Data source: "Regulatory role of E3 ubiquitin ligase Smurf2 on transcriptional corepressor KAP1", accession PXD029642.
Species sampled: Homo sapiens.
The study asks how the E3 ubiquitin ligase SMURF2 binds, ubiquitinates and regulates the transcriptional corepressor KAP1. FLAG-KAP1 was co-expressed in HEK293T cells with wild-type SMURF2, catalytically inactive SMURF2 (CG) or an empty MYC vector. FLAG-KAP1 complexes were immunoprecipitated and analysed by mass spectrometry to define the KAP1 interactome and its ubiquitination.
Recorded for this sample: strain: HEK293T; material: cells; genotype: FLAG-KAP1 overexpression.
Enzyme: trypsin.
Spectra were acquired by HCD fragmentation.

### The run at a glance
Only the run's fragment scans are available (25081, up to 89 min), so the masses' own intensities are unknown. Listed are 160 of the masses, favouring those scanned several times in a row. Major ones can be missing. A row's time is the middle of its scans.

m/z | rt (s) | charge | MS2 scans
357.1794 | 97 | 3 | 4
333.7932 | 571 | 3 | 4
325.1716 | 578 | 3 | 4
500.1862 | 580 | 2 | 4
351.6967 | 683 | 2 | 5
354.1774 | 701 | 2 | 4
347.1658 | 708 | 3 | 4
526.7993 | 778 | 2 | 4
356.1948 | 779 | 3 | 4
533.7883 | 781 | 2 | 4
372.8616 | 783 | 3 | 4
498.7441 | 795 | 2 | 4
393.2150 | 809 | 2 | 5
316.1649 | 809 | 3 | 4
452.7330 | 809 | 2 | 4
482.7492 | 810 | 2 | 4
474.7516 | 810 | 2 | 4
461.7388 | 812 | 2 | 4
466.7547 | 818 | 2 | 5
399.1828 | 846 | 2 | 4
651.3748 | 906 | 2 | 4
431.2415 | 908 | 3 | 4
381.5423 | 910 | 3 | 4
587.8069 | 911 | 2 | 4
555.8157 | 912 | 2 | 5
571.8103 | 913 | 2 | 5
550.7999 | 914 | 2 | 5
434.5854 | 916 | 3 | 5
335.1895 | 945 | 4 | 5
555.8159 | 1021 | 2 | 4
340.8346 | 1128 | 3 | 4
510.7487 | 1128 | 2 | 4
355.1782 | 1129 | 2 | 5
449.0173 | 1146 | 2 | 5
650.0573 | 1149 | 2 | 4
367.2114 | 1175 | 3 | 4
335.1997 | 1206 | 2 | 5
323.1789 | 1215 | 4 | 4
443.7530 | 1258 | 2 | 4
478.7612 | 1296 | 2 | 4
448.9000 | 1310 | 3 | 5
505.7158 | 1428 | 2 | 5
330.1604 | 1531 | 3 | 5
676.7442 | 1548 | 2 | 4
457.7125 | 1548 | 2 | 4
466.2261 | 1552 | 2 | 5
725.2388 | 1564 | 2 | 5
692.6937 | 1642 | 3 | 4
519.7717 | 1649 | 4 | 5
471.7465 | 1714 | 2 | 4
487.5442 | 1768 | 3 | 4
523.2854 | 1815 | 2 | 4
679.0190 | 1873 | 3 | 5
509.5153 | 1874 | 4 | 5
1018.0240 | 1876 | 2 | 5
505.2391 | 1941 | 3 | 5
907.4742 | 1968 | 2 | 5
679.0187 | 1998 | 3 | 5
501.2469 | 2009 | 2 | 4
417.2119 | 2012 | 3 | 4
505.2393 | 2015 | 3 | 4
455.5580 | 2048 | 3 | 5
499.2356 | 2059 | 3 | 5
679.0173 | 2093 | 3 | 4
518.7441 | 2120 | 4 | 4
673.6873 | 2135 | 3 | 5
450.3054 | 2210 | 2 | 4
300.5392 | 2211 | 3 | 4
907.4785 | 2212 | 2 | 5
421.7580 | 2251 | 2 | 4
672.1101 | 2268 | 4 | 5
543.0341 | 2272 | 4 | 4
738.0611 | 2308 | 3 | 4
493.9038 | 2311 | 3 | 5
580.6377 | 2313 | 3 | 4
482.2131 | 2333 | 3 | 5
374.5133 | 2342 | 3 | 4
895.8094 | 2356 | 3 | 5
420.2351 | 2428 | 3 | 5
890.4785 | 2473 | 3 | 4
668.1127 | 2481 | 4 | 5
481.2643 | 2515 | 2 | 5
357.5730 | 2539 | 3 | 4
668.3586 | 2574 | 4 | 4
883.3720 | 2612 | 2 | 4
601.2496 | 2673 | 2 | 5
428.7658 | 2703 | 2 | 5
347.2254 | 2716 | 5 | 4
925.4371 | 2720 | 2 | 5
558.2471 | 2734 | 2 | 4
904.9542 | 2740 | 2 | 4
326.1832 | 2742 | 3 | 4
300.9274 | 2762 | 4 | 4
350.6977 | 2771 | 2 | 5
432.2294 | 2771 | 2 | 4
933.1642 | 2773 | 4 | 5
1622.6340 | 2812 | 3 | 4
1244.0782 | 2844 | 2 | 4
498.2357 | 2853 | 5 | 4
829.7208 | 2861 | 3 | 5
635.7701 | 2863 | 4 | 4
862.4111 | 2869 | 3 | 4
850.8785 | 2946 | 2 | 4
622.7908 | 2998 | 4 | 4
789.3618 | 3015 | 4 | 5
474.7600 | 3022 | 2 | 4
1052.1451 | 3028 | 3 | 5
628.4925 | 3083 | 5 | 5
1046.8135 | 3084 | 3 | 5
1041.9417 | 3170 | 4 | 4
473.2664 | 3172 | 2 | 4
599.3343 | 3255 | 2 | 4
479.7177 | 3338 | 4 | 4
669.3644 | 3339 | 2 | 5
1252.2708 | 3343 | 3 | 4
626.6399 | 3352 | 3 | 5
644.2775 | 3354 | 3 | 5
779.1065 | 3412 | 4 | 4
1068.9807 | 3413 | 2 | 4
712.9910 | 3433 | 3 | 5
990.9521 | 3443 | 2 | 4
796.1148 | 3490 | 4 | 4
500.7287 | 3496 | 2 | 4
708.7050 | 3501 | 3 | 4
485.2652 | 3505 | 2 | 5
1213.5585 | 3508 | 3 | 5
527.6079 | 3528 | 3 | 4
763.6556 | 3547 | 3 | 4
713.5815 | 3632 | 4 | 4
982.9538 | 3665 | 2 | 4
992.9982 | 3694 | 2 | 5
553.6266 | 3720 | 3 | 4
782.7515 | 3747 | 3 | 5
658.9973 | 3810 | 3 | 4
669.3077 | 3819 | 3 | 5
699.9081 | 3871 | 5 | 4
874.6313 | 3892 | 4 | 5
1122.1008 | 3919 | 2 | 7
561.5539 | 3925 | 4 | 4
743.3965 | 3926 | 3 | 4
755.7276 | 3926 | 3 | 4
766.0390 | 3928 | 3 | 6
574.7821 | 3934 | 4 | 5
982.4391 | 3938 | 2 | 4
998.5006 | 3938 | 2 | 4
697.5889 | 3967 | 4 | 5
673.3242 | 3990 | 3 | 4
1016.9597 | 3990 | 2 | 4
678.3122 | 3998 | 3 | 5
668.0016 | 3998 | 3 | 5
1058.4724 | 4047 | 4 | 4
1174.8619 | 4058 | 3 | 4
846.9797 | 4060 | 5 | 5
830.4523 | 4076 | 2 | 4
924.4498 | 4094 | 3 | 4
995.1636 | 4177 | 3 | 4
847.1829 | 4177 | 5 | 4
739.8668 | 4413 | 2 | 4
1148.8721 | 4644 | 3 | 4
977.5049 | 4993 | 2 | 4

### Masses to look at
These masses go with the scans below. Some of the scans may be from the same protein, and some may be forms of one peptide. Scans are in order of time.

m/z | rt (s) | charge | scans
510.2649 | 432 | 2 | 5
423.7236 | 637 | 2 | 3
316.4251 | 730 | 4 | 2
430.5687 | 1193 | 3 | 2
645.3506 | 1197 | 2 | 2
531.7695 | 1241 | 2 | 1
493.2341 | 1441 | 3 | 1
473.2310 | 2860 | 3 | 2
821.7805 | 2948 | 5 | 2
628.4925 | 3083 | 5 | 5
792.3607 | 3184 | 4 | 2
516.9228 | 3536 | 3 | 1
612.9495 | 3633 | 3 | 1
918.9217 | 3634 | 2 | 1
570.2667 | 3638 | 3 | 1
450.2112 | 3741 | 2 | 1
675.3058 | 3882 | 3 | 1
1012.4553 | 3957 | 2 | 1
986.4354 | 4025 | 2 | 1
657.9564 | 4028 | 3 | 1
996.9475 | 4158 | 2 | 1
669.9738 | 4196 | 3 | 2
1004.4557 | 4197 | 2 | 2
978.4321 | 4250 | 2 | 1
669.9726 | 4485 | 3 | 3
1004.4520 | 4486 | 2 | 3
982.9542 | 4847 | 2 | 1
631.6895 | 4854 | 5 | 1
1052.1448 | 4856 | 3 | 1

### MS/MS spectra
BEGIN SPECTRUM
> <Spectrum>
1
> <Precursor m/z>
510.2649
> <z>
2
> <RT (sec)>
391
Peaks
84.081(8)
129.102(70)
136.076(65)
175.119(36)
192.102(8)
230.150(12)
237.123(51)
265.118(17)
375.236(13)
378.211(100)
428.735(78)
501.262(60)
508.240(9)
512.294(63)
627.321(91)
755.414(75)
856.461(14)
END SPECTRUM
Candidate peptides:
* YTKDHTVR (very high, 99%)
Assignments:
- imm(K-NH3), 84.081
- imm(Y), 136.076
- y1, 175.119
- TK internal, 230.150
- a2, 237.123
- b2, 265.118
- y3, 375.236
- y6^2, 378.211
- y7^2, 428.735
- p-H2O^2, 501.262
- b4, 508.240
- y4, 512.294
- y5, 627.321
- y6, 755.414
- y7, 856.461

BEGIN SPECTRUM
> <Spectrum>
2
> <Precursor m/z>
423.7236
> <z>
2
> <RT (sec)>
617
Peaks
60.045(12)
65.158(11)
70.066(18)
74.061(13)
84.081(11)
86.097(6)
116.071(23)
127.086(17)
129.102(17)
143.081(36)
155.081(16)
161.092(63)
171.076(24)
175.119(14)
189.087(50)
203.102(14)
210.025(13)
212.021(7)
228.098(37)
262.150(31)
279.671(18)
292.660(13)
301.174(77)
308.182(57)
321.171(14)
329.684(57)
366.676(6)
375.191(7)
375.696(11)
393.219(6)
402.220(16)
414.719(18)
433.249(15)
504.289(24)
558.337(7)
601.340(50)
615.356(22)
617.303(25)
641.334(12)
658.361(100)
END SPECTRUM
Candidate peptides:
* STGPAK[+43.0058]SR (high, 90%)
Assignments:
- a1, 60.045
- imm(P), 70.066
- imm(T), 74.061
- GP-CO internal, 127.086
- GP internal, 155.081
- a2, 161.092
- b2-H2O, 171.076
- y1, 175.119
- b2, 189.087
- b3-H2O, 228.098
- y2, 262.150
- y5-NH3^2, 292.660
- y5^2, 301.174
- y6-NH3^2, 321.171
- y6^2, 329.684
- p-H2O^2, 414.719
- y3, 433.249
- y4, 504.289
- y5, 601.340
- y6-NH3, 641.334
- y6, 658.361

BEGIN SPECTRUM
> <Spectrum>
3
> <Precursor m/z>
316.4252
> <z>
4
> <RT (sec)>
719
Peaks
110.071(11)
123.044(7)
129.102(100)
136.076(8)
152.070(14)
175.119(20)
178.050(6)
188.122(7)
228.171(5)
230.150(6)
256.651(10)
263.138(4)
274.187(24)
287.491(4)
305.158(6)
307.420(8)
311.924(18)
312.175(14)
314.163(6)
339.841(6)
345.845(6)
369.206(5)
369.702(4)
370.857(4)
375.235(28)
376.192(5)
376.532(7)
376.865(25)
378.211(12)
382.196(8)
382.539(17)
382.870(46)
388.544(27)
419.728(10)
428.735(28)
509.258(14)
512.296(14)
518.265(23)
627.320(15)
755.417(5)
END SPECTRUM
Candidate peptides: no reliable match

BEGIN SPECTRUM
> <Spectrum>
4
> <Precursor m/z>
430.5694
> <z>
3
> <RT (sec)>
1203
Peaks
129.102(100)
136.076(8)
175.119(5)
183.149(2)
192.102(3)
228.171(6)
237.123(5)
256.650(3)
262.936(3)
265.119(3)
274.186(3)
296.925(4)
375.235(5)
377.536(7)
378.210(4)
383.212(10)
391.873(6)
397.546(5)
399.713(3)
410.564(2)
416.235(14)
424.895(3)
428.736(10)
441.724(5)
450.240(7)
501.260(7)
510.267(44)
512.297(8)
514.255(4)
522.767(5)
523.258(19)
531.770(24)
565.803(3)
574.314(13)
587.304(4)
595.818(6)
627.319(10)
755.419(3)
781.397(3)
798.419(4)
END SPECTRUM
Relative to scan 1, the neutral mass is about 270.17 Da heavier. Shared peaks include scan 1's y1, y3, y4 and y5.
Candidate peptides:
* VKYTK[+43.0058]DHTVR (moderate, 70%)
* [+43.0058]-VKYTKDHTVR (very low, 10%)
* VK[+43.0058]YTKDHTVR (very low, 5%)
Assignments, taking the likeliest candidate:
- imm(Y), 136.076
- y1, 175.119
- b2, 228.171
- y4^2, 256.650
- y2, 274.186
- y3, 375.235
- y9^3, 397.546
- y6^2, 399.713
- p-NH3^3, 424.895
- y7-NH3^2, 441.724
- y7^2, 450.240
- y4, 512.297
- y8-H2O^2, 522.767
- y8-NH3^2, 523.258
- y8^2, 531.770
- y9-NH3^2, 587.304
- y9^2, 595.818
- y5, 627.319
- y6-NH3, 781.397
- y6, 798.419

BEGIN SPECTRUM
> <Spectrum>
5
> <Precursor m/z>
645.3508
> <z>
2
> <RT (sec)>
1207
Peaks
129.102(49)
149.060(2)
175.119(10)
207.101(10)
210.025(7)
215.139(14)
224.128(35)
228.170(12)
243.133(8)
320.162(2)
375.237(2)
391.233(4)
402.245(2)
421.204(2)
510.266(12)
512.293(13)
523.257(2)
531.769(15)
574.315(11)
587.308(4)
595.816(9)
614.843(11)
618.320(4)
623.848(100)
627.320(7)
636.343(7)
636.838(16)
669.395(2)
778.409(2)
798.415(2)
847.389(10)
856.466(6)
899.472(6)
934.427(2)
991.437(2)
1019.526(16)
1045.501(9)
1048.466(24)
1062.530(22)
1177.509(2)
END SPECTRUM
Compared with scan 1, the neutral mass is about 270.17 Da heavier. Recurring here: scan 1's y1, y3, y4 and y5. Shifted by that mass: scan 1's b4 to 778.409 (b6 here).
Candidate peptides:
* VKYTK[+43.0058]DHTVR (high, 90%)
Assignments:
- y1, 175.119
- b2, 228.170
- y3, 375.237
- b3, 391.233
- y4, 512.293
- y8-NH3^2, 523.257
- y8^2, 531.769
- y9-NH3^2, 587.308
- y9^2, 595.816
- y5, 627.320
- p-H2O^2, 636.343
- p-NH3^2, 636.838
- b6, 778.409
- y6, 798.415
- y7, 899.472
- y8-NH3, 1045.501
- y8, 1062.530

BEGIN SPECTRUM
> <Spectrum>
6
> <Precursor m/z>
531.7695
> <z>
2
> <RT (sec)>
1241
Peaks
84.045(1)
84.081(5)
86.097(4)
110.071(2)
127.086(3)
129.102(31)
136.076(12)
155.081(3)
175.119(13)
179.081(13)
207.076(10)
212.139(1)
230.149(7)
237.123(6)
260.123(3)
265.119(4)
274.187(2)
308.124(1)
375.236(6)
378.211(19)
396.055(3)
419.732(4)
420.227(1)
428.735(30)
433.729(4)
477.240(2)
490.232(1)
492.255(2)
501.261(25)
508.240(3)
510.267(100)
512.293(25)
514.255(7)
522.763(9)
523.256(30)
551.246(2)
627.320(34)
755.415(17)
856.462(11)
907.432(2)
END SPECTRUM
Against scan 1, the neutral mass is about 43.01 Da heavier. Recurring here: scan 1's y1, y3, y4, y5, y6, y6^2, y7 and y7^2. Shifted by that mass: that scan's b2 to 308.124, b4 to 551.246.
Candidate peptides:
* [+43.0058]-YTKDHTVR (high, 85%)
Assignments:
- imm(K-NH3), 84.081
- imm(H), 110.071
- imm(Y), 136.076
- y1, 175.119
- a1, 179.081
- b1, 207.076
- TK-H2O internal, 212.139
- TK internal, 230.149
- y2, 274.187
- b2, 308.124
- y3, 375.236
- y6^2, 378.211
- y7-H2O^2, 419.732
- y7^2, 428.735
- y4, 512.293
- p-H2O^2, 522.763
- p-NH3^2, 523.256
- b4, 551.246
- y5, 627.320
- y6, 755.415
- y7, 856.462

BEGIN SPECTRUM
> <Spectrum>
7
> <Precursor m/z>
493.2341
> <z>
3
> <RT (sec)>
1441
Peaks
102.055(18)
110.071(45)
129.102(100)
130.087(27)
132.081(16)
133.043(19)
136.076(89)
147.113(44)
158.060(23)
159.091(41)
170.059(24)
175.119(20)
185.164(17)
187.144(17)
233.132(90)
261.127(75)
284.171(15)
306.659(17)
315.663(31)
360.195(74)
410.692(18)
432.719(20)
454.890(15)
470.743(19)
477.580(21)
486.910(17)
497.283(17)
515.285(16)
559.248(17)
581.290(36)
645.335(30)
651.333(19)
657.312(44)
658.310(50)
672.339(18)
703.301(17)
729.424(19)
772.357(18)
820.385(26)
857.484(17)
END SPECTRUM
Candidate peptides:
* DGERTVYC[+57.0215]NVHK (very high, 99%)
Assignments:
- imm(E), 102.055
- imm(H), 110.071
- y1-H2O, 129.102
- y1-NH3, 130.087
- imm(C(cam)), 133.043
- imm(Y), 136.076
- y1, 147.113
- y2, 284.171
- y6^2, 410.692
- y11^3, 454.890
- y4, 497.283
- b5, 559.248
- y5, 657.312
- b6, 658.310
- y6, 820.385

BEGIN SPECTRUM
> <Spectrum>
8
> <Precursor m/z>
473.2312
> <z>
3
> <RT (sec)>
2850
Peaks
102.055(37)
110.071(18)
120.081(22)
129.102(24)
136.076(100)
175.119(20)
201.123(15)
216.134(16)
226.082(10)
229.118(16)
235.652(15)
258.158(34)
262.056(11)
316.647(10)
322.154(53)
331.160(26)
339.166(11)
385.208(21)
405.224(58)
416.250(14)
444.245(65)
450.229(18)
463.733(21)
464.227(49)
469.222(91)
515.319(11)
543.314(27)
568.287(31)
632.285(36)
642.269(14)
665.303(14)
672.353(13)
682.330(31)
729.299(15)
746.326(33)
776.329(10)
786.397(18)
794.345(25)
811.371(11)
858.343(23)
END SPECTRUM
Candidate peptides:
* SKDIVENYFM[+15.9949]R (very high, 99%)
Assignments:
- imm(E), 102.055
- imm(F), 120.081
- imm(Y), 136.076
- y1, 175.119
- DI-CO internal, 201.123
- b2, 216.134
- DI internal, 229.118
- y2-CH4SO, 258.158
- y4^2, 316.647
- y2, 322.154
- b3, 331.160
- y3-CH4SO, 405.224
- a4, 416.250
- b4, 444.245
- y3, 469.222
- a5, 515.319
- b5, 543.314
- y4-CH4SO, 568.287
- y4, 632.285
- b6, 672.353
- y5-CH4SO, 682.330
- y5-NH3, 729.299
- y5, 746.326
- b7, 786.397
- y6-CH4SO, 811.371
- y6-NH3, 858.343

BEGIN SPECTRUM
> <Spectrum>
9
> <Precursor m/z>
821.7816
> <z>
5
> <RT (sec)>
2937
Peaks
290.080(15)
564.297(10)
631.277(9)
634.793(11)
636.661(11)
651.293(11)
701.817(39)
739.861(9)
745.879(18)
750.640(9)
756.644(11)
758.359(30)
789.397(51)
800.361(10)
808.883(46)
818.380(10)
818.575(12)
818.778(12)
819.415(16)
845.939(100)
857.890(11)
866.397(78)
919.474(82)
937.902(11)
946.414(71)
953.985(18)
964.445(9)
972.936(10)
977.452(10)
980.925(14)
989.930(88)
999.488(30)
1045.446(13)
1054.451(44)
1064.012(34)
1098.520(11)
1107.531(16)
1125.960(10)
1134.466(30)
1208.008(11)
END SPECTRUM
Candidate peptides:
* TVYC[+57.0215]NVHKHEPLVLFC[+57.0215]ESC[+57.0215]DTLTC[+57.0215]RDC[+57.0215]QLNAHK (high, 90%)
Assignments:
- C[+57.0215]E internal, 290.080
- b14^3, 564.297
- y15^3, 631.277
- b10^2, 634.793
- y10^2, 651.293
- y11^2, 701.817
- b12^2, 739.861
- y18^3, 756.644
- y12^2, 758.359
- b13^2, 789.397
- y13-NH3^2, 800.361
- y13^2, 808.883
- p-NH3^5, 818.380
- p-NH3^5 M+1, 818.575
- p-NH3^5 M+2, 818.778
- b14^2, 845.939
- y14-NH3^2, 857.890
- y14^2, 866.397
- b15^2, 919.474
- y15-NH3^2, 937.902
- y15^2, 946.414
- y16-H2O^2, 980.925
- y16^2, 989.930
- b16^2, 999.488
- y17-H2O^2, 1045.446
- y17^2, 1054.451
- b17^2, 1064.012
- b18-H2O^2, 1098.520
- b18^2, 1107.531
- y18-NH3^2, 1125.960
- y18^2, 1134.466
- y19^2, 1208.008

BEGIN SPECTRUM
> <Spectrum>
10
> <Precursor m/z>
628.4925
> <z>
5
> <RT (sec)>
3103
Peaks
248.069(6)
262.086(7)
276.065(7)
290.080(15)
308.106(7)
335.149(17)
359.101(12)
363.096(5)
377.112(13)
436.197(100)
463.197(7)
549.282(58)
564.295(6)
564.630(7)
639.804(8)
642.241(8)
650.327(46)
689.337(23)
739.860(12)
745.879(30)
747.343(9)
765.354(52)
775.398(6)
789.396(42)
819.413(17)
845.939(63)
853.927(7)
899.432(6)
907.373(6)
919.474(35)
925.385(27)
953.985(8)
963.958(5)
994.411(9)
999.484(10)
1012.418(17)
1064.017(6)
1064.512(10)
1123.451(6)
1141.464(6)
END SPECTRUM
Relative to scan 9, this peptide measures about 966.45 Da lighter. The peaks in common include that scan's b12^2, b13^2, b14^2, b14^3, b15^2, b16^2 and b17^2. Shifted by that mass, divided by the ion's charge: that scan's y15^2 to 463.197 (y7^2 here).
Candidate peptides:
* TVYC[+57.0215]NVHKHEPLVLFC[+57.0215]ESC[+57.0215]DTLTC[+57.0215]R (very high, 99%)
Assignments:
- SC[+57.0215] internal, 248.069
- TC[+57.0215] internal, 262.086
- C[+57.0215]D internal, 276.065
- C[+57.0215]E internal, 290.080
- FC[+57.0215] internal, 308.106
- y2, 335.149
- C[+57.0215]ES-H2O internal, 359.101
- SC[+57.0215]D internal, 363.096
- C[+57.0215]ES internal, 377.112
- y3, 436.197
- y7^2, 463.197
- y4, 549.282
- b14^3, 564.295
- b14^3 M+1, 564.630
- y10-H2O^2, 642.241
- y5, 650.327
- b12^2, 739.860
- y6-H2O, 747.343
- y6, 765.354
- b13^2, 789.396
- b14^2, 845.939
- y7-H2O, 907.373
- b15^2, 919.474
- y7, 925.385
- y8-H2O, 994.411
- b16^2, 999.484
- y8, 1012.418
- b17^2, 1064.017
- b17^2 M+1, 1064.512
- y9-H2O, 1123.451
- y9, 1141.464

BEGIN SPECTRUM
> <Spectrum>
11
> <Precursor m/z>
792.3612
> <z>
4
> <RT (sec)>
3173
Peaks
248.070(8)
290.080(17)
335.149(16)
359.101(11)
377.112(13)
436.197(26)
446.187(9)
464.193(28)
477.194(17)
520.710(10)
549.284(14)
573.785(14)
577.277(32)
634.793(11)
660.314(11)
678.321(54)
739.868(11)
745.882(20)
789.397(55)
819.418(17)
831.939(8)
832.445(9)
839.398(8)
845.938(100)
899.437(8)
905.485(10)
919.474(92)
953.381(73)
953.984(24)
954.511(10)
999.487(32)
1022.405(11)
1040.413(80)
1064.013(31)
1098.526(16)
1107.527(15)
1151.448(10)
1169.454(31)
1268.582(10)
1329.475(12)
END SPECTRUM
Relative to scan 10, the neutral mass is about 27.99 Da heavier. Recurring here: scan 10's b12^2, b13^2, b14^2, b15^2, b16^2, b17^2 and y2. Moved by the same mass, divided by the ion's charge: scan 10's y3 to 464.193, y4 to 577.277, y5 to 678.321, y7 to 953.381, y7^2 to 477.194.
Candidate peptides:
* TVYC[+57.0215]NVHKHEPLVLFC[+57.0215]ESC[+57.0215]DTLT[+27.9949]C[+57.0215]R (low, 50%)
* TVYC[+57.0215]NVHKHEPLVLFC[+57.0215]ESC[+57.0215]DT[+27.9949]LTC[+57.0215]R (very low, 35%)
Assignments, taking the likeliest candidate:
- SC[+57.0215] internal, 248.070
- C[+57.0215]E internal, 290.080
- y2, 335.149
- C[+57.0215]ES-H2O internal, 359.101
- C[+57.0215]ES internal, 377.112
- y3, 464.193
- y7^2, 477.194
- y8^2, 520.710
- y4, 577.277
- b10^2, 634.793
- y5-H2O, 660.314
- y5, 678.321
- b12^2, 739.868
- b13^2, 789.397
- b14^2, 845.938
- b15^2, 919.474
- y7, 953.381
- b16^2, 999.487
- y8-H2O, 1022.405
- y8, 1040.413
- b17^2, 1064.013
- b18-H2O^2, 1098.526
- b18^2, 1107.527
- y9-H2O, 1151.448
- y9, 1169.454
- b10, 1268.582
- y10, 1329.475

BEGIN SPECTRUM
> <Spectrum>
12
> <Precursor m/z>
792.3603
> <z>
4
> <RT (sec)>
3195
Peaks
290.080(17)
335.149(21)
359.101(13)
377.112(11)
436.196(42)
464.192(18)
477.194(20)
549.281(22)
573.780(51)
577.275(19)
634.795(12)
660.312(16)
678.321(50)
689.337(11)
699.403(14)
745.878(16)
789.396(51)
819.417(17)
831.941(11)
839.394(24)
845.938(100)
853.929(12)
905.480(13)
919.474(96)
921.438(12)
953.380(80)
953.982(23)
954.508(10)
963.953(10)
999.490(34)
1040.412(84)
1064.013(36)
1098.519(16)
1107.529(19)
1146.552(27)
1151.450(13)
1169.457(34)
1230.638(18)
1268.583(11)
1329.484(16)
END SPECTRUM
Candidate peptides:
* TVYC[+57.0215]NVHKHEPLVLFC[+57.0215]ESC[+57.0215]DT[+27.9949]LTC[+57.0215]R (very low, 25%)
* TVYC[+57.0215]NVHKHEPLVLFC[+57.0215]ESC[+57.0215]DTLT[+27.9949]C[+57.0215]R (very low, 10%)
Assignments, taking the likeliest candidate:
- C[+57.0215]E internal, 290.080
- y2, 335.149
- C[+57.0215]ES-H2O internal, 359.101
- C[+57.0215]ES internal, 377.112
- y3, 436.196
- y7^2, 477.194
- y4, 549.281
- b10^2, 634.795
- y5-H2O, 660.312
- y5, 678.321
- b13^2, 789.396
- b14^2, 845.938
- b15^2, 919.474
- y7, 953.380
- b16^2, 999.490
- y8, 1040.412
- b17^2, 1064.013
- b18-H2O^2, 1098.519
- b18^2, 1107.529
- y9-H2O, 1151.450
- y9, 1169.457
- b10, 1268.583
- y10, 1329.484

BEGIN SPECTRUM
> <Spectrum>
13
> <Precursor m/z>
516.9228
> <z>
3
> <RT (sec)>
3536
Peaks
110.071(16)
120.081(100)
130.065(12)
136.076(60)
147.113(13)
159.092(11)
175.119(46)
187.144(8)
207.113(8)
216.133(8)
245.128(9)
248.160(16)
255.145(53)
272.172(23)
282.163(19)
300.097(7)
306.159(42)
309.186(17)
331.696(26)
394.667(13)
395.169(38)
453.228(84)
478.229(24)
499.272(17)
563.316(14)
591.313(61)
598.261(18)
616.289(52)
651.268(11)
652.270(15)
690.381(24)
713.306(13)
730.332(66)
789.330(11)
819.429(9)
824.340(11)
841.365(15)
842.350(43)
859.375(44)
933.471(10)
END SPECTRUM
Candidate peptides:
* FSKDIVENYFMR (very high, 99%)
Assignments:
- imm(F), 120.081
- imm(Y), 136.076
- y1, 175.119
- a2, 207.113
- SK internal, 216.133
- y2, 306.159
- y3, 453.228
- b4, 478.229
- a5, 563.316
- b5, 591.313
- y4, 616.289
- b6, 690.381
- y5-NH3, 713.306
- y5, 730.332
- b7, 819.429
- y6-H2O, 841.365
- y6-NH3, 842.350
- y6, 859.375
- b8, 933.471

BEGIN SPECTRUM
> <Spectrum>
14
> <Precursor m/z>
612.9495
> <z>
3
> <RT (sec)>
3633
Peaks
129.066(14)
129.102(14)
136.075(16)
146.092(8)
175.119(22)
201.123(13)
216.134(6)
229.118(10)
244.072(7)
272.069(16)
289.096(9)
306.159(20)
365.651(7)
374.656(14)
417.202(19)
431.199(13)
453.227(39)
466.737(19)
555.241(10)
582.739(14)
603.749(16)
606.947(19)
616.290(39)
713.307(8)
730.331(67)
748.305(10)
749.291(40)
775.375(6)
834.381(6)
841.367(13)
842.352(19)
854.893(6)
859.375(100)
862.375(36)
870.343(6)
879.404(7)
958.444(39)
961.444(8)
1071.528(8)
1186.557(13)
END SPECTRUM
Relative to scan 13, this peptide measures about 288.08 Da heavier. Recurring here: scan 13's y1, y2, y3, y4, y5 and y6. Moved by the same mass: that scan's b5 to 879.404 (b7 here).
Candidate peptides:
* QC[+57.0215]FSKDIVENYFMR (very high, 99%)
Assignments:
- imm(Y), 136.075
- y1, 175.119
- DI-CO internal, 201.123
- SK internal, 216.134
- DI internal, 229.118
- b2-NH3, 272.069
- b2, 289.096
- y2, 306.159
- b6-H2O^2, 374.656
- b7-H2O^2, 431.199
- y3, 453.227
- p-H2O^3, 606.947
- y4, 616.290
- y5-NH3, 713.307
- y5, 730.331
- b6-H2O, 748.305
- b6-NH3, 749.291
- y6-H2O, 841.367
- y6-NH3, 842.352
- y13^2, 854.893
- y6, 859.375
- b7-NH3, 862.375
- b7, 879.404
- y7, 958.444
- b8-NH3, 961.444
- y8, 1071.528
- y9, 1186.557

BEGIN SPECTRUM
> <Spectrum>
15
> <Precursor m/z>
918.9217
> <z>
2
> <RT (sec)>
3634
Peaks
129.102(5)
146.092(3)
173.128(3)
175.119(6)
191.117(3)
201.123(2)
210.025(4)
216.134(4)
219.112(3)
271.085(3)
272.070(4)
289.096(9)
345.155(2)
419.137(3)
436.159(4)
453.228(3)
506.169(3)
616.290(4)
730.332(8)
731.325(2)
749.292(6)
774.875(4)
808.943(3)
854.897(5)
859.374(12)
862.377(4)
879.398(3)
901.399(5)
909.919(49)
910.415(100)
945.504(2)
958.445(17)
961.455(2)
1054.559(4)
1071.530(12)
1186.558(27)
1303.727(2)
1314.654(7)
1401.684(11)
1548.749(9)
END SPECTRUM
The same neutral mass as scan 14, at another charge and at about the same time. Recurring here: scan 14's y3, y4, y5, y6, y7, y8, y9 and y13^2.
Candidate peptides:
* QC[+57.0215]FSKDIVENYFMR (very high, 99%)
Assignments:
- y1, 175.119
- SK internal, 216.134
- b2-H2O, 271.085
- b2-NH3, 272.070
- b2, 289.096
- b3-NH3, 419.137
- b3, 436.159
- y3, 453.228
- b4-NH3, 506.169
- y4, 616.290
- y5, 730.332
- b6-NH3, 749.292
- y12^2, 774.875
- y13^2, 854.897
- y6, 859.374
- b7-NH3, 862.377
- b7, 879.398
- p-H2O^2, 909.919
- p-NH3^2, 910.415
- y7, 958.445
- b8-NH3, 961.455
- y8, 1071.530
- y9, 1186.558
- y10, 1314.654
- y11, 1401.684
- y12, 1548.749

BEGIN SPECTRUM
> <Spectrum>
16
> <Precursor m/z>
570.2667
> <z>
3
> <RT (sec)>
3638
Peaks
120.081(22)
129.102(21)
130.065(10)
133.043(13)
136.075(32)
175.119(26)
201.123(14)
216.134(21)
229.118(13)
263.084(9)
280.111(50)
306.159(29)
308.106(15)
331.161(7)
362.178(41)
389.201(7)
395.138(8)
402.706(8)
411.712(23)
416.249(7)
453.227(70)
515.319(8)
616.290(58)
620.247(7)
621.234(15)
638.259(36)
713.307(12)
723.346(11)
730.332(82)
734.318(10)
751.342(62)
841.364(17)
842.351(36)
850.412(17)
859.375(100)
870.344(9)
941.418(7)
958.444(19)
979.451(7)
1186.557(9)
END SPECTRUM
Compared with scan 14, the neutral mass is about 128.05 Da lighter. Shared peaks include scan 14's y1, y2, y3, y4, y5, y6, y7 and y9. Moved by the same mass: that scan's b7 to 751.342 (b6 here).
Candidate peptides:
* C[+57.0215]FSKDIVENYFMR (very high, 99%)
Assignments:
- imm(F), 120.081
- a1, 133.043
- imm(Y), 136.075
- y1, 175.119
- DI-CO internal, 201.123
- SK internal, 216.134
- DI internal, 229.118
- a2, 280.111
- y2, 306.159
- b2, 308.106
- SKD internal, 331.161
- b3, 395.138
- y3, 453.227
- y4, 616.290
- b5-H2O, 620.247
- b5-NH3, 621.234
- b5, 638.259
- y5-NH3, 713.307
- a6, 723.346
- y5, 730.332
- b6-NH3, 734.318
- b6, 751.342
- y6-H2O, 841.364
- y6-NH3, 842.351
- b7, 850.412
- y6, 859.375
- y7-NH3, 941.418
- y7, 958.444
- b8, 979.451
- y9, 1186.557

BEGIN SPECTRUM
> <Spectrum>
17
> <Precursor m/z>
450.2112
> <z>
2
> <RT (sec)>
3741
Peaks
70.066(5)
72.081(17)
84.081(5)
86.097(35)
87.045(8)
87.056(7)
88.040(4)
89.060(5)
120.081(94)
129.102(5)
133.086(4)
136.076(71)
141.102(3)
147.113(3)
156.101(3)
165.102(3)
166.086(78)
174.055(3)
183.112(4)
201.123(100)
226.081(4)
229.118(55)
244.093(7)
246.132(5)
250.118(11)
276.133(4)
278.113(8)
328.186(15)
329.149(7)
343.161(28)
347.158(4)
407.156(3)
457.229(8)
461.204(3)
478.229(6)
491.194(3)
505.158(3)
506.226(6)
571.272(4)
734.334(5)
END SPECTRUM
Candidate peptides:
* DIVENYF (high, 95%)
Assignments:
- imm(V), 72.081
- imm(L/I), 86.097
- imm(N), 87.056
- a1, 88.040
- imm(F), 120.081
- imm(Y), 136.076
- y1, 166.086
- a2, 201.123
- EN-H2O internal, 226.081
- b2, 229.118
- EN internal, 244.093
- NY-CO internal, 250.118
- NY internal, 278.113
- b3, 328.186
- y2, 329.149
- VEN internal, 343.161
- ENY internal, 407.156
- b4, 457.229
- VENY internal, 506.226
- b5, 571.272
- b6, 734.334

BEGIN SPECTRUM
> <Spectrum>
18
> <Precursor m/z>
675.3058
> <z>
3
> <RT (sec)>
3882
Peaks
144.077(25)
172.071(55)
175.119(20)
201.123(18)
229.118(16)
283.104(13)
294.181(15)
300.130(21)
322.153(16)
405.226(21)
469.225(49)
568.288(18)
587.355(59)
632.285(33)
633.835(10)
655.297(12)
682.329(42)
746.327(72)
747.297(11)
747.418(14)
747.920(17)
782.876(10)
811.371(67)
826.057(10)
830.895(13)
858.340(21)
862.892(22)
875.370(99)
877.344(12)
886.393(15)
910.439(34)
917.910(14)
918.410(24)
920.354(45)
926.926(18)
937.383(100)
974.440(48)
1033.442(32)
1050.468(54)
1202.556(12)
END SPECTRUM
Against scan 8, the neutral mass is about 606.22 Da heavier. Shared peaks include that scan's y1, y2, y3, y4 and y5. Shifted by that mass: that scan's b3 to 937.383 (b7 here), b4 to 1050.468 (b8 here).
Candidate peptides:
* [+43.0058]-QQC[+57.0215]FSKDIVENYFM[+15.9949]R (high, 90%)
Assignments:
- a1, 144.077
- b1, 172.071
- y1, 175.119
- DI-CO internal, 201.123
- DI internal, 229.118
- b2-NH3, 283.104
- b2, 300.130
- y2, 322.153
- y3-CH4SO, 405.226
- y3, 469.225
- y4-CH4SO, 568.288
- y4, 632.285
- y5-CH4SO, 682.329
- y5, 746.327
- y12^2, 782.876
- y6-CH4SO, 811.371
- y13-CH4SO^2, 830.895
- y6-NH3, 858.340
- y13^2, 862.892
- y6, 875.370
- y7-CH4SO, 910.439
- y14-H2O^2, 917.910
- y14-NH3^2, 918.410
- b7-NH3, 920.354
- y14^2, 926.926
- b7, 937.383
- y7, 974.440
- b8-NH3, 1033.442
- b8, 1050.468
- y9, 1202.556

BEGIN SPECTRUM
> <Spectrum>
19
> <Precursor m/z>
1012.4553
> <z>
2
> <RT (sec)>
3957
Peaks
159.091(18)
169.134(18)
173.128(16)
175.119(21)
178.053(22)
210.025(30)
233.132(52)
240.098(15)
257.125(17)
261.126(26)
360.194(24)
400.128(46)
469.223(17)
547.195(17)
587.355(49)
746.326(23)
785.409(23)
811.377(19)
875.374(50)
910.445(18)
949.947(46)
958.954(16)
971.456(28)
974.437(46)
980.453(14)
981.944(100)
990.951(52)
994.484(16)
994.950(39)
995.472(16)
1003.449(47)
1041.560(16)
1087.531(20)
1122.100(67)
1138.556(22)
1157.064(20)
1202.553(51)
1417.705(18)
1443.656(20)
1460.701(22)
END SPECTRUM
Same neutral mass as scan 18, in a different charge state. A modification may sit on another residue here, which would move the fragments between the two sites. Shared peaks include that scan's y1, y3, y5, y6, y7 and y9.
Candidate peptides:
* QQC[+57.0215]FSK[+43.0058]DIVENYFM[+15.9949]R (high, 90%)
Assignments:
- y1, 175.119
- b2-NH3, 240.098
- b2, 257.125
- b3-NH3, 400.128
- y3, 469.223
- b4-NH3, 547.195
- y5, 746.326
- y6-CH4SO, 811.377
- y6, 875.374
- y7-CH4SO, 910.445
- y7, 974.437
- p-CH4SO^2, 980.453
- p-H2O^2, 1003.449
- y8, 1087.531
- y9-CH4SO, 1138.556
- y9, 1202.553
- y11-NH3, 1443.656

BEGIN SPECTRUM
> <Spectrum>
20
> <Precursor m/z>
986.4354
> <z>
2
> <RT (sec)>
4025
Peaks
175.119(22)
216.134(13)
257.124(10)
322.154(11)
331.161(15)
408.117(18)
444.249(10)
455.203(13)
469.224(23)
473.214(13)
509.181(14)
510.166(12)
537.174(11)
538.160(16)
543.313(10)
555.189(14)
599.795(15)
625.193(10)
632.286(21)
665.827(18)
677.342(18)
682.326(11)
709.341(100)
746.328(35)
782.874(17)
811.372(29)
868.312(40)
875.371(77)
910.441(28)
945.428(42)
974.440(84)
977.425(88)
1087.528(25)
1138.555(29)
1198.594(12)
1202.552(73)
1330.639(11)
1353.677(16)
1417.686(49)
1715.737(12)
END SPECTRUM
Relative to scan 18, the neutral mass is about 52.04 Da lighter. Shared peaks include that scan's y2, y3, y4, y5, y6, y7, y9 and y12^2.
Candidate peptides:
* QQC[+47.9847]FSKDIVENYFM[+15.9949]R (high, 90%)
Assignments:
- y1, 175.119
- SK internal, 216.134
- b2, 257.124
- y2, 322.154
- SKD internal, 331.161
- b3, 408.117
- SKDI internal, 444.249
- y3, 469.224
- b4-H2O, 537.174
- b4-NH3, 538.160
- b4, 555.189
- b5-NH3, 625.193
- y4, 632.286
- y10^2, 665.827
- y11-CH4SO^2, 677.342
- y5-CH4SO, 682.326
- y11^2, 709.341
- y5, 746.328
- y12^2, 782.874
- y6-CH4SO, 811.372
- b7-NH3, 868.312
- y6, 875.371
- y7-CH4SO, 910.441
- y7, 974.440
- p-H2O^2, 977.425
- y8, 1087.528
- y9-CH4SO, 1138.555
- y9, 1202.552
- y10, 1330.639
- y11-CH4SO, 1353.677
- y11, 1417.686
- y13, 1715.737

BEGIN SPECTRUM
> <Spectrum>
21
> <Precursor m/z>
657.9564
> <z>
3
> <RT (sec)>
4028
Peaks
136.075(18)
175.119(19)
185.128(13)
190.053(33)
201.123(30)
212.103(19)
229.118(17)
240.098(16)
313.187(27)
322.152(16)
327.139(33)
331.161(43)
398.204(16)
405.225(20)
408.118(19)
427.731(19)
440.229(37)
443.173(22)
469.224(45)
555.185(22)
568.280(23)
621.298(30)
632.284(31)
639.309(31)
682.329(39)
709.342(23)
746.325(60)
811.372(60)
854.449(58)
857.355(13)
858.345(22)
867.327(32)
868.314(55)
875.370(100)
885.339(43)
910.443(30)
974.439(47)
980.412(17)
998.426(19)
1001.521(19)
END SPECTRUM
The same neutral mass as scan 20, at another charge and at about the same time. Shared peaks include scan 20's y1, y2, y3, y4, y5, y6, y7 and y11^2.
Candidate peptides:
* QQC[+47.9847]FSKDIVENYFM[+15.9949]R (high, 90%)
Assignments:
- imm(Y), 136.075
- y1, 175.119
- DI-CO internal, 201.123
- DI internal, 229.118
- b2-NH3, 240.098
- y2, 322.152
- SKD internal, 331.161
- y3-CH4SO, 405.225
- b3, 408.118
- b7^2, 443.173
- y3, 469.224
- b4, 555.185
- y4, 632.284
- y5-CH4SO, 682.329
- y11^2, 709.342
- y5, 746.325
- y6-CH4SO, 811.372
- y6-H2O, 857.355
- y6-NH3, 858.345
- b7-H2O, 867.327
- b7-NH3, 868.314
- y6, 875.370
- b7, 885.339
- y7-CH4SO, 910.443
- y7, 974.439
- b8-H2O, 980.412
- b8, 998.426

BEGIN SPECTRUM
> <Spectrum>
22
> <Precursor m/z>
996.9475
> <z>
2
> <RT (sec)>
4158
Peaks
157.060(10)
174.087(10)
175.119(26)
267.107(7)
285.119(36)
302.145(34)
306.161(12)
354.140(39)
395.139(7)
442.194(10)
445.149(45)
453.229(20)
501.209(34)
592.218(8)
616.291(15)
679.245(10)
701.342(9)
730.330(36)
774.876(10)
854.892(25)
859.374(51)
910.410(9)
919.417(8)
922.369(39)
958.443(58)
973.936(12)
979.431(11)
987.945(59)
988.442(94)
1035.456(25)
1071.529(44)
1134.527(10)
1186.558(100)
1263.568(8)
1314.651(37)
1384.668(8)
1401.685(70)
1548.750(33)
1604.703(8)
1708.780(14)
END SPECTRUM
Relative to scan 15, this peptide measures about 156.05 Da heavier. The peaks in common include scan 15's y7, y8, y9, y10, y11, y12, y12^2 and y13^2. Moved by the same mass: that scan's b2 to 445.149 (b3 here), b3 to 592.218 (b4 here), b7 to 1035.456 (b8 here).
Candidate peptides:
* [+27.9949]-QQC[+57.0215]FSKDIVENYFMR (high, 90%)
Assignments:
- b1, 157.060
- y1, 175.119
- b2-H2O, 267.107
- b2, 285.119
- y2, 306.161
- C[+57.0215]FS internal, 395.139
- b3, 445.149
- y3, 453.229
- b4, 592.218
- y4, 616.291
- b5, 679.245
- y11^2, 701.342
- y5, 730.330
- y12^2, 774.876
- y13^2, 854.892
- y6, 859.374
- y14-NH3^2, 910.410
- b7, 922.369
- y7, 958.443
- p-H2O^2, 987.945
- p-NH3^2, 988.442
- b8, 1035.456
- y8, 1071.529
- b9, 1134.527
- y9, 1186.558
- b10, 1263.568
- y10, 1314.651
- y11-NH3, 1384.668
- y11, 1401.685
- y12, 1548.750
- y13, 1708.780

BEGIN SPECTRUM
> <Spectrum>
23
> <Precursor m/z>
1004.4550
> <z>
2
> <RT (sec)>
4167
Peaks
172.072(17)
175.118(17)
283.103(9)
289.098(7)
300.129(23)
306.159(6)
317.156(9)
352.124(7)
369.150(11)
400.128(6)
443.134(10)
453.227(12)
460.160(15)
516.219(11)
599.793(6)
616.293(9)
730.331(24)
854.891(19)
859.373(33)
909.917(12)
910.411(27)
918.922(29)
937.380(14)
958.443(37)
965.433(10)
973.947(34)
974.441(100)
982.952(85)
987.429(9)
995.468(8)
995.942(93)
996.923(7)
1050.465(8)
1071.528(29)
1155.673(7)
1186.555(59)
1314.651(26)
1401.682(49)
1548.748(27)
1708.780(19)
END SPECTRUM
Relative to scan 18, the neutral mass is about 16.00 Da lighter. The peaks in common include that scan's b1, b2, b7, b8 and y1. Moved by the same mass: that scan's y2 to 306.159, y3 to 453.227, y4 to 616.293, y5 to 730.331, y6 to 859.373.
Candidate peptides:
* [+43.0058]-QQC[+57.0215]FSKDIVENYFMR (high, 85%)
Assignments:
- b1, 172.072
- y1, 175.118
- b2-NH3, 283.103
- QC[+57.0215] internal, 289.098
- b2, 300.129
- y2, 306.159
- b3-NH3, 443.134
- y3, 453.227
- b3, 460.160
- y4, 616.293
- y5, 730.331
- y13^2, 854.891
- y6, 859.373
- y14-H2O^2, 909.917
- y14-NH3^2, 910.411
- y14^2, 918.922
- b7, 937.380
- y7, 958.443
- p-NH3^2, 995.942
- b8, 1050.465
- y8, 1071.528
- y9, 1186.555
- y10, 1314.651
- y11, 1401.682
- y12, 1548.748
- y13, 1708.780

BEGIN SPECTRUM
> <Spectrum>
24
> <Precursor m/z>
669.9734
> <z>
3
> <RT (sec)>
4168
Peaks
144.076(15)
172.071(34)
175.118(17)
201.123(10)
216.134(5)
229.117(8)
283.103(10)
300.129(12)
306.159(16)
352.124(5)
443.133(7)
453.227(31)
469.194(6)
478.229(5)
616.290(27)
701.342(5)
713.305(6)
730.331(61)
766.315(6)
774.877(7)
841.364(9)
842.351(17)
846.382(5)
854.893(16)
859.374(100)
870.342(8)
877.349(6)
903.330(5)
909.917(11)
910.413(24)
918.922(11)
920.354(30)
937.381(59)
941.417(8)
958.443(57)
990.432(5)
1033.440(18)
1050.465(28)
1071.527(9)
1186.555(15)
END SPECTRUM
The same neutral mass as scan 23, in a different charge state and at about the same time. Shared peaks include scan 23's y4, y5, y6, y7, y8, y9, y13^2 and y14^2.
Candidate peptides:
* [+43.0058]-QQC[+57.0215]FSKDIVENYFMR (high, 85%)
Assignments:
- a1, 144.076
- b1, 172.071
- y1, 175.118
- DI-CO internal, 201.123
- SK internal, 216.134
- DI internal, 229.117
- b2-NH3, 283.103
- b2, 300.129
- y2, 306.159
- b3-NH3, 443.133
- y3, 453.227
- b7^2, 469.194
- FSKD internal, 478.229
- y4, 616.290
- y11^2, 701.342
- y5-NH3, 713.305
- y5, 730.331
- y12^2, 774.877
- y6-H2O, 841.364
- y6-NH3, 842.351
- y13-NH3^2, 846.382
- y13^2, 854.893
- y6, 859.374
- y14-H2O^2, 909.917
- y14-NH3^2, 910.413
- y14^2, 918.922
- b7-NH3, 920.354
- b7, 937.381
- y7-NH3, 941.417
- y7, 958.443
- b8-NH3, 1033.440
- b8, 1050.465
- y8, 1071.527
- y9, 1186.555

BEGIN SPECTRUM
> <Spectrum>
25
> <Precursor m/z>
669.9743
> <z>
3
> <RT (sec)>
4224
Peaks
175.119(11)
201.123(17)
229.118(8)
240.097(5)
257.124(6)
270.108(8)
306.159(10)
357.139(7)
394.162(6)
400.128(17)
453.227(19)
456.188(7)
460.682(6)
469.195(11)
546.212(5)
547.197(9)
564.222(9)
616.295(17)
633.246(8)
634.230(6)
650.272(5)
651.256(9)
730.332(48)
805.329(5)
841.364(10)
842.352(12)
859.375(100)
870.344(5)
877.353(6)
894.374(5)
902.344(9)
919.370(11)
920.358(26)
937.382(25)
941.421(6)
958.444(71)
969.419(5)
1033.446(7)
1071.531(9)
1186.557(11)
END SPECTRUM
The same precursor as scan 24. A modification may sit on another residue here, which would move the fragments between the two sites. The peaks in common include that scan's y2, y3, y4, y5, y6, y7, y8 and y9.
Candidate peptides:
* QQC[+57.0215]FSK[+43.0058]DIVENYFMR (high, 90%)
Assignments:
- y1, 175.119
- DI-CO internal, 201.123
- DI internal, 229.118
- b2-NH3, 240.097
- b2, 257.124
- y2, 306.159
- b3-NH3, 400.128
- y3, 453.227
- b7-NH3^2, 460.682
- b7^2, 469.195
- b4-H2O, 546.212
- b4-NH3, 547.197
- b4, 564.222
- y4, 616.295
- b5-H2O, 633.246
- b5-NH3, 634.230
- b5, 651.256
- y5, 730.332
- b6-NH3, 805.329
- y6-H2O, 841.364
- y6-NH3, 842.352
- y6, 859.375
- b7-H2O, 919.370
- b7-NH3, 920.358
- b7, 937.382
- y7-NH3, 941.421
- y7, 958.444
- b8-NH3, 1033.446
- y8, 1071.531
- y9, 1186.557

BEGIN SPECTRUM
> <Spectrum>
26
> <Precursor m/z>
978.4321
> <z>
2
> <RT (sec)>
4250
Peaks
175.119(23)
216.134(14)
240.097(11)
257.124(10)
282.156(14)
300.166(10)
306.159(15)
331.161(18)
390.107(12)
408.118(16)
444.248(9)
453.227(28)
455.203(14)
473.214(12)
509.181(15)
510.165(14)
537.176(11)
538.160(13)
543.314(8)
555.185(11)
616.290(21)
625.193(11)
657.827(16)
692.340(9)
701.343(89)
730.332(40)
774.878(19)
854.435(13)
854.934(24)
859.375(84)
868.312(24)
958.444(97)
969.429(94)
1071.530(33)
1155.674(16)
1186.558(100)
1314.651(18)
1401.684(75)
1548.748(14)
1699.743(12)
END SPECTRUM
Compared with scan 21, the neutral mass is about 16.00 Da lighter. Shared peaks include that scan's b3, b4 and y1. Moved by the same mass: scan 21's y2 to 306.159, y3 to 453.227, y4 to 616.290, y5 to 730.332, y6 to 859.375.
Candidate peptides:
* QQC[+47.9847]FSKDIVENYFMR (high, 90%)
Assignments:
- y1, 175.119
- SK internal, 216.134
- b2-NH3, 240.097
- b2, 257.124
- y2, 306.159
- SKD internal, 331.161
- b3-H2O, 390.107
- b3, 408.118
- SKDI internal, 444.248
- y3, 453.227
- b4-H2O, 537.176
- b4-NH3, 538.160
- b4, 555.185
- y4, 616.290
- b5-NH3, 625.193
- y10^2, 657.827
- y11-H2O^2, 692.340
- y11^2, 701.343
- y5, 730.332
- y12^2, 774.878
- y6, 859.375
- b7-NH3, 868.312
- y7, 958.444
- p-H2O^2, 969.429
- y8, 1071.530
- y9, 1186.558
- y10, 1314.651
- y11, 1401.684
- y12, 1548.748
- y13, 1699.743

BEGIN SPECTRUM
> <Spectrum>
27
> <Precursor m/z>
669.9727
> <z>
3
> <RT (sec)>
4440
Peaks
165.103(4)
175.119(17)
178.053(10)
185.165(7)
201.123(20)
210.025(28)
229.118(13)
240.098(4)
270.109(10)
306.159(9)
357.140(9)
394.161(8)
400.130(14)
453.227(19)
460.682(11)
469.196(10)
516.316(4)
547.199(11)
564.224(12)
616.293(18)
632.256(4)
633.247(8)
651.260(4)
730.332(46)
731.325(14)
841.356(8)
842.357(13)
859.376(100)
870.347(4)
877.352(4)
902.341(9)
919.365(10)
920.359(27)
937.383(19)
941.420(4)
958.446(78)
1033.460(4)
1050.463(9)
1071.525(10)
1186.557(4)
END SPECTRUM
The same neutral mass as scan 23, at another charge, but 5 min later. A modification may sit on another residue here, which would move the fragments between the two sites. The peaks in common include scan 23's y2, y3, y4, y5, y6, y7, y8 and y9.
Candidate peptides:
* QQC[+57.0215]FSK[+43.0058]DIVENYFMR (high, 90%)
Assignments:
- y1, 175.119
- DI-CO internal, 201.123
- DI internal, 229.118
- b2-NH3, 240.098
- y2, 306.159
- b3-NH3, 400.130
- y3, 453.227
- b7-NH3^2, 460.682
- b7^2, 469.196
- b4-NH3, 547.199
- b4, 564.224
- y4, 616.293
- b5-H2O, 633.247
- b5, 651.260
- y5, 730.332
- y6-H2O, 841.356
- y6-NH3, 842.357
- y6, 859.376
- b7-H2O, 919.365
- b7-NH3, 920.359
- b7, 937.383
- y7-NH3, 941.420
- y7, 958.446
- b8, 1050.463
- y8, 1071.525
- y9, 1186.557

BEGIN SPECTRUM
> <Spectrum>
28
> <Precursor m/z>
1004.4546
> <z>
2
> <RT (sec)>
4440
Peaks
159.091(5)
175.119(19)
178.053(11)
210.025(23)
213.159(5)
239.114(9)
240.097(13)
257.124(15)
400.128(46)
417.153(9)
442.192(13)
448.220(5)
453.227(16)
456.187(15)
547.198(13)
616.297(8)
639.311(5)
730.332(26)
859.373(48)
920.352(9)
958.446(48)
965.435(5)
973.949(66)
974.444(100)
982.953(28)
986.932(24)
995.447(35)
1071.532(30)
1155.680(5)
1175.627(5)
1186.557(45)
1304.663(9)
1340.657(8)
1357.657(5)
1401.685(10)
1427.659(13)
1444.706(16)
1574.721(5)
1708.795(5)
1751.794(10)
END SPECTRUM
Same precursor as scan 23, but 5 min later. A modification may sit on another residue here, which would move the fragments between the two sites. Shared peaks include scan 23's y1, y3, y4, y5, y6, y7, y8 and y9.
Candidate peptides:
* QQC[+57.0215]FSK[+43.0058]DIVENYFMR (high, 90%)
Assignments:
- y1, 175.119
- IV internal, 213.159
- b2-H2O, 239.114
- b2-NH3, 240.097
- b2, 257.124
- b3-NH3, 400.128
- b3, 417.153
- y3, 453.227
- b4-NH3, 547.198
- y4, 616.297
- y5, 730.332
- y6, 859.373
- b7-NH3, 920.352
- y7, 958.446
- p-H2O^2, 995.447
- y8, 1071.532
- y9, 1186.557
- y10, 1357.657
- y11-NH3, 1427.659
- y11, 1444.706
- y12-NH3, 1574.721
- y13, 1751.794

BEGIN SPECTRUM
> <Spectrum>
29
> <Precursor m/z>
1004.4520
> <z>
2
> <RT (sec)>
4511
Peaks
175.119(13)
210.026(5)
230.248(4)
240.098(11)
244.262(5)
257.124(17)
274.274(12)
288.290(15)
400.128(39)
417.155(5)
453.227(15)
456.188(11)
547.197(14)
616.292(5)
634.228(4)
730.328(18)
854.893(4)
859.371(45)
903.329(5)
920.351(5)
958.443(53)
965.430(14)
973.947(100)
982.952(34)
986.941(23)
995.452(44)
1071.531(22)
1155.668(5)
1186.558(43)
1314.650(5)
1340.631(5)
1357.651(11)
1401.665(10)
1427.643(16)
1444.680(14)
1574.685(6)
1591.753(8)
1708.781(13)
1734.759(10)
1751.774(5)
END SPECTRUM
The same precursor as scan 28. Recurring here: that scan's y5, y6, y7, y8, y9, y10, y11 and y13.
Candidate peptides:
* QQC[+57.0215]FSK[+43.0058]DIVENYFMR (high, 90%)
Assignments:
- y1, 175.119
- b2-NH3, 240.098
- b2, 257.124
- b3-NH3, 400.128
- b3, 417.155
- y3, 453.227
- b4-NH3, 547.197
- y4, 616.292
- b5-NH3, 634.228
- y5, 730.328
- y6, 859.371
- b7-NH3, 920.351
- y7, 958.443
- p-H2O^2, 995.452
- y8, 1071.531
- y9, 1186.558
- y10-NH3, 1340.631
- y10, 1357.651
- y11-NH3, 1427.643
- y11, 1444.680
- y12, 1591.753
- y13-NH3, 1734.759
- y13, 1751.774

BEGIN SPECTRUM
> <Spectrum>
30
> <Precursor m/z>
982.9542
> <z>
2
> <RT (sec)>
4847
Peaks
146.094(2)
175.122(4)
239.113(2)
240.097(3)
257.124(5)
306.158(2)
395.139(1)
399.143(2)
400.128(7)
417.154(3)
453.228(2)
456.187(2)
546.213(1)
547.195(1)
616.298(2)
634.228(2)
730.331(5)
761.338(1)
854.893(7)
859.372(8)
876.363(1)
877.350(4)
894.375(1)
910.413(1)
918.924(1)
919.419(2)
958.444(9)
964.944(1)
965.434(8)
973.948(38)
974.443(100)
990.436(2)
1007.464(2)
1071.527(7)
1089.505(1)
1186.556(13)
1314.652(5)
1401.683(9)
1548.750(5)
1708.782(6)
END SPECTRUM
Against scan 26, this peptide measures about 9.04 Da heavier. Recurring here: scan 26's y5, y6, y7, y8, y9, y10, y11 and y12. Moved by the same mass: that scan's b3 to 417.154, y13 to 1708.782.
Candidate peptides:
* QQC[+57.0215]FSKDIVENYFMR (very high, 99%)
Assignments:
- y1, 175.122
- b2-H2O, 239.113
- b2-NH3, 240.097
- b2, 257.124
- y2, 306.158
- C[+57.0215]FS internal, 395.139
- b3-H2O, 399.143
- b3-NH3, 400.128
- b3, 417.154
- y3, 453.228
- b4-H2O, 546.213
- b4-NH3, 547.195
- y4, 616.298
- b5-NH3, 634.228
- y5, 730.331
- b6-H2O, 761.338
- y13^2, 854.893
- y6, 859.372
- b7-H2O, 876.363
- b7-NH3, 877.350
- b7, 894.375
- y14-NH3^2, 910.413
- y14^2, 918.924
- y14^2 M+1, 919.419
- y7, 958.444
- p-H2O^2, 973.948
- p-NH3^2, 974.443
- b8-NH3, 990.436
- b8, 1007.464
- y8, 1071.527
- b9-NH3, 1089.505
- y9, 1186.556
- y10, 1314.652
- y11, 1401.683
- y12, 1548.750
- y13, 1708.782

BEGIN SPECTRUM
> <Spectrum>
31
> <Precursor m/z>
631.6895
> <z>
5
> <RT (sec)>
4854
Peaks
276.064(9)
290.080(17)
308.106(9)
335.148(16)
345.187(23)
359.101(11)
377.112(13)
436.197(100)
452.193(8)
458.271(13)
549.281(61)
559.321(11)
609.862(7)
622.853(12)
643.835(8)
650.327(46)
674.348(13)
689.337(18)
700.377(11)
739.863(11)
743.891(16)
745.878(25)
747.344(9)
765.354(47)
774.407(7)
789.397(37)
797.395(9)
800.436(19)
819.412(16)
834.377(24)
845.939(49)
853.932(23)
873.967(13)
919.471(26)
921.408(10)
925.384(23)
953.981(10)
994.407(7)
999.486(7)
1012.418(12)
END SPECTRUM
Candidate peptides: no reliable match

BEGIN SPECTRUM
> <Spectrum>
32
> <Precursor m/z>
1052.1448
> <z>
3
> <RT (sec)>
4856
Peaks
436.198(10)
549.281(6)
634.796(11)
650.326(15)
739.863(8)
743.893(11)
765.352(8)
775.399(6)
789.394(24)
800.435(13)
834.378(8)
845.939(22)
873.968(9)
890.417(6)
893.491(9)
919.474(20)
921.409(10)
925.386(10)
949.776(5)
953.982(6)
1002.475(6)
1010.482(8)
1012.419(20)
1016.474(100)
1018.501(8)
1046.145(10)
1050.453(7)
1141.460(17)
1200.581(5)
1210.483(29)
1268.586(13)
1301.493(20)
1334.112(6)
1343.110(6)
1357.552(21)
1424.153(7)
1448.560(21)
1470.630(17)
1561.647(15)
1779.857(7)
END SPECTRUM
Candidate peptides:
* TVYC[+57.0215]NVHKHEP[+15.9949]LVLFC[+57.0215]ESC[+57.0215]DTLTC[+57.0215]R (low, 50%)
Assignments:
- y3, 436.198
- y4, 549.281
- b10^2, 634.796
- y5, 650.326
- y6, 765.352
- y7, 925.386
- b8, 1002.475
- y8, 1012.419
- p-H2O^3, 1046.145
- y9, 1141.460
- b10, 1268.586
- y10, 1301.493
- y11, 1448.560
- y12, 1561.647

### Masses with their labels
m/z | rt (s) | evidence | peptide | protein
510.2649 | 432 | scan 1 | YTKDHTVR | TRIM28
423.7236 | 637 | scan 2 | STGPAK[+43.0058]SR | TRIM28
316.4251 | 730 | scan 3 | not assigned | -
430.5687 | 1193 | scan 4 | VKYTK[+43.0058]DHTVR (site uncertain) | TRIM28
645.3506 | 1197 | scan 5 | VKYTK[+43.0058]DHTVR | TRIM28
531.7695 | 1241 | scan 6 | [+43.0058]-YTKDHTVR | TRIM28
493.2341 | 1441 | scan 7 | DGERTVYC[+57.0215]NVHK | TRIM28
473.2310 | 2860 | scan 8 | SKDIVENYFM[+15.9949]R | TRIM28
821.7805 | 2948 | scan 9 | TVYC[+57.0215]NVHKHEPLVLFC[+57.0215]ESC[+57.0215]DTLTC[+57.0215]RDC[+57.0215]QLNAHK | TRIM28
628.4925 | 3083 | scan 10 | TVYC[+57.0215]NVHKHEPLVLFC[+57.0215]ESC[+57.0215]DTLTC[+57.0215]R | TRIM28
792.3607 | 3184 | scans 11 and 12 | TVYC[+57.0215]NVHKHEPLVLFC[+57.0215]ESC[+57.0215]DTLT[+27.9949]C[+57.0215]R (site uncertain) | TRIM28
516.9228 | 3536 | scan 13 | FSKDIVENYFMR | TRIM28
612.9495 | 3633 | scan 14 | QC[+57.0215]FSKDIVENYFMR | TRIM28
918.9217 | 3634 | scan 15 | QC[+57.0215]FSKDIVENYFMR | TRIM28
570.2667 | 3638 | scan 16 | C[+57.0215]FSKDIVENYFMR | TRIM28
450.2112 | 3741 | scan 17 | DIVENYF | TRIM28
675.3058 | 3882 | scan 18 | [+43.0058]-QQC[+57.0215]FSKDIVENYFM[+15.9949]R | TRIM28
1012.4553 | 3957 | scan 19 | QQC[+57.0215]FSK[+43.0058]DIVENYFM[+15.9949]R | TRIM28
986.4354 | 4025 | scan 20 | QQC[+47.9847]FSKDIVENYFM[+15.9949]R | TRIM28
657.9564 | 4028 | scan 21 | QQC[+47.9847]FSKDIVENYFM[+15.9949]R | TRIM28
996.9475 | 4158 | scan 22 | [+27.9949]-QQC[+57.0215]FSKDIVENYFMR | TRIM28
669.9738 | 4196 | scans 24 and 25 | QQC[+57.0215]FSK[+43.0058]DIVENYFMR | TRIM28
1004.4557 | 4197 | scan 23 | [+43.0058]-QQC[+57.0215]FSKDIVENYFMR | TRIM28
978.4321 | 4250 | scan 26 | QQC[+47.9847]FSKDIVENYFMR | TRIM28
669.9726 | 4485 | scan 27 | QQC[+57.0215]FSK[+43.0058]DIVENYFMR | TRIM28
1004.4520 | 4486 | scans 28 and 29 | QQC[+57.0215]FSK[+43.0058]DIVENYFMR | TRIM28
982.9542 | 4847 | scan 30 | QQC[+57.0215]FSKDIVENYFMR | TRIM28
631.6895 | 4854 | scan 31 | not assigned | -
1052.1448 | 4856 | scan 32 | TVYC[+57.0215]NVHKHEP[+15.9949]LVLFC[+57.0215]ESC[+57.0215]DTLTC[+57.0215]R (only a guess) | TRIM28, if the peptide is right

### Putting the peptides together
- Scans 1, 2, 4, 5, 6, 7, 8, 9, 10, 11, 13, 14, 15, 16, 17, 18, 19, 20, 21, 22, 23, 24, 25, 26, 27, 28, 29 and 30: 12 peptides of Transcription intermediary factor 1-beta (TRIM28, Q13263). These scans cover residues 122-136 and 184-238 of its 835 residues. Scans 12 and 32 may belong here too.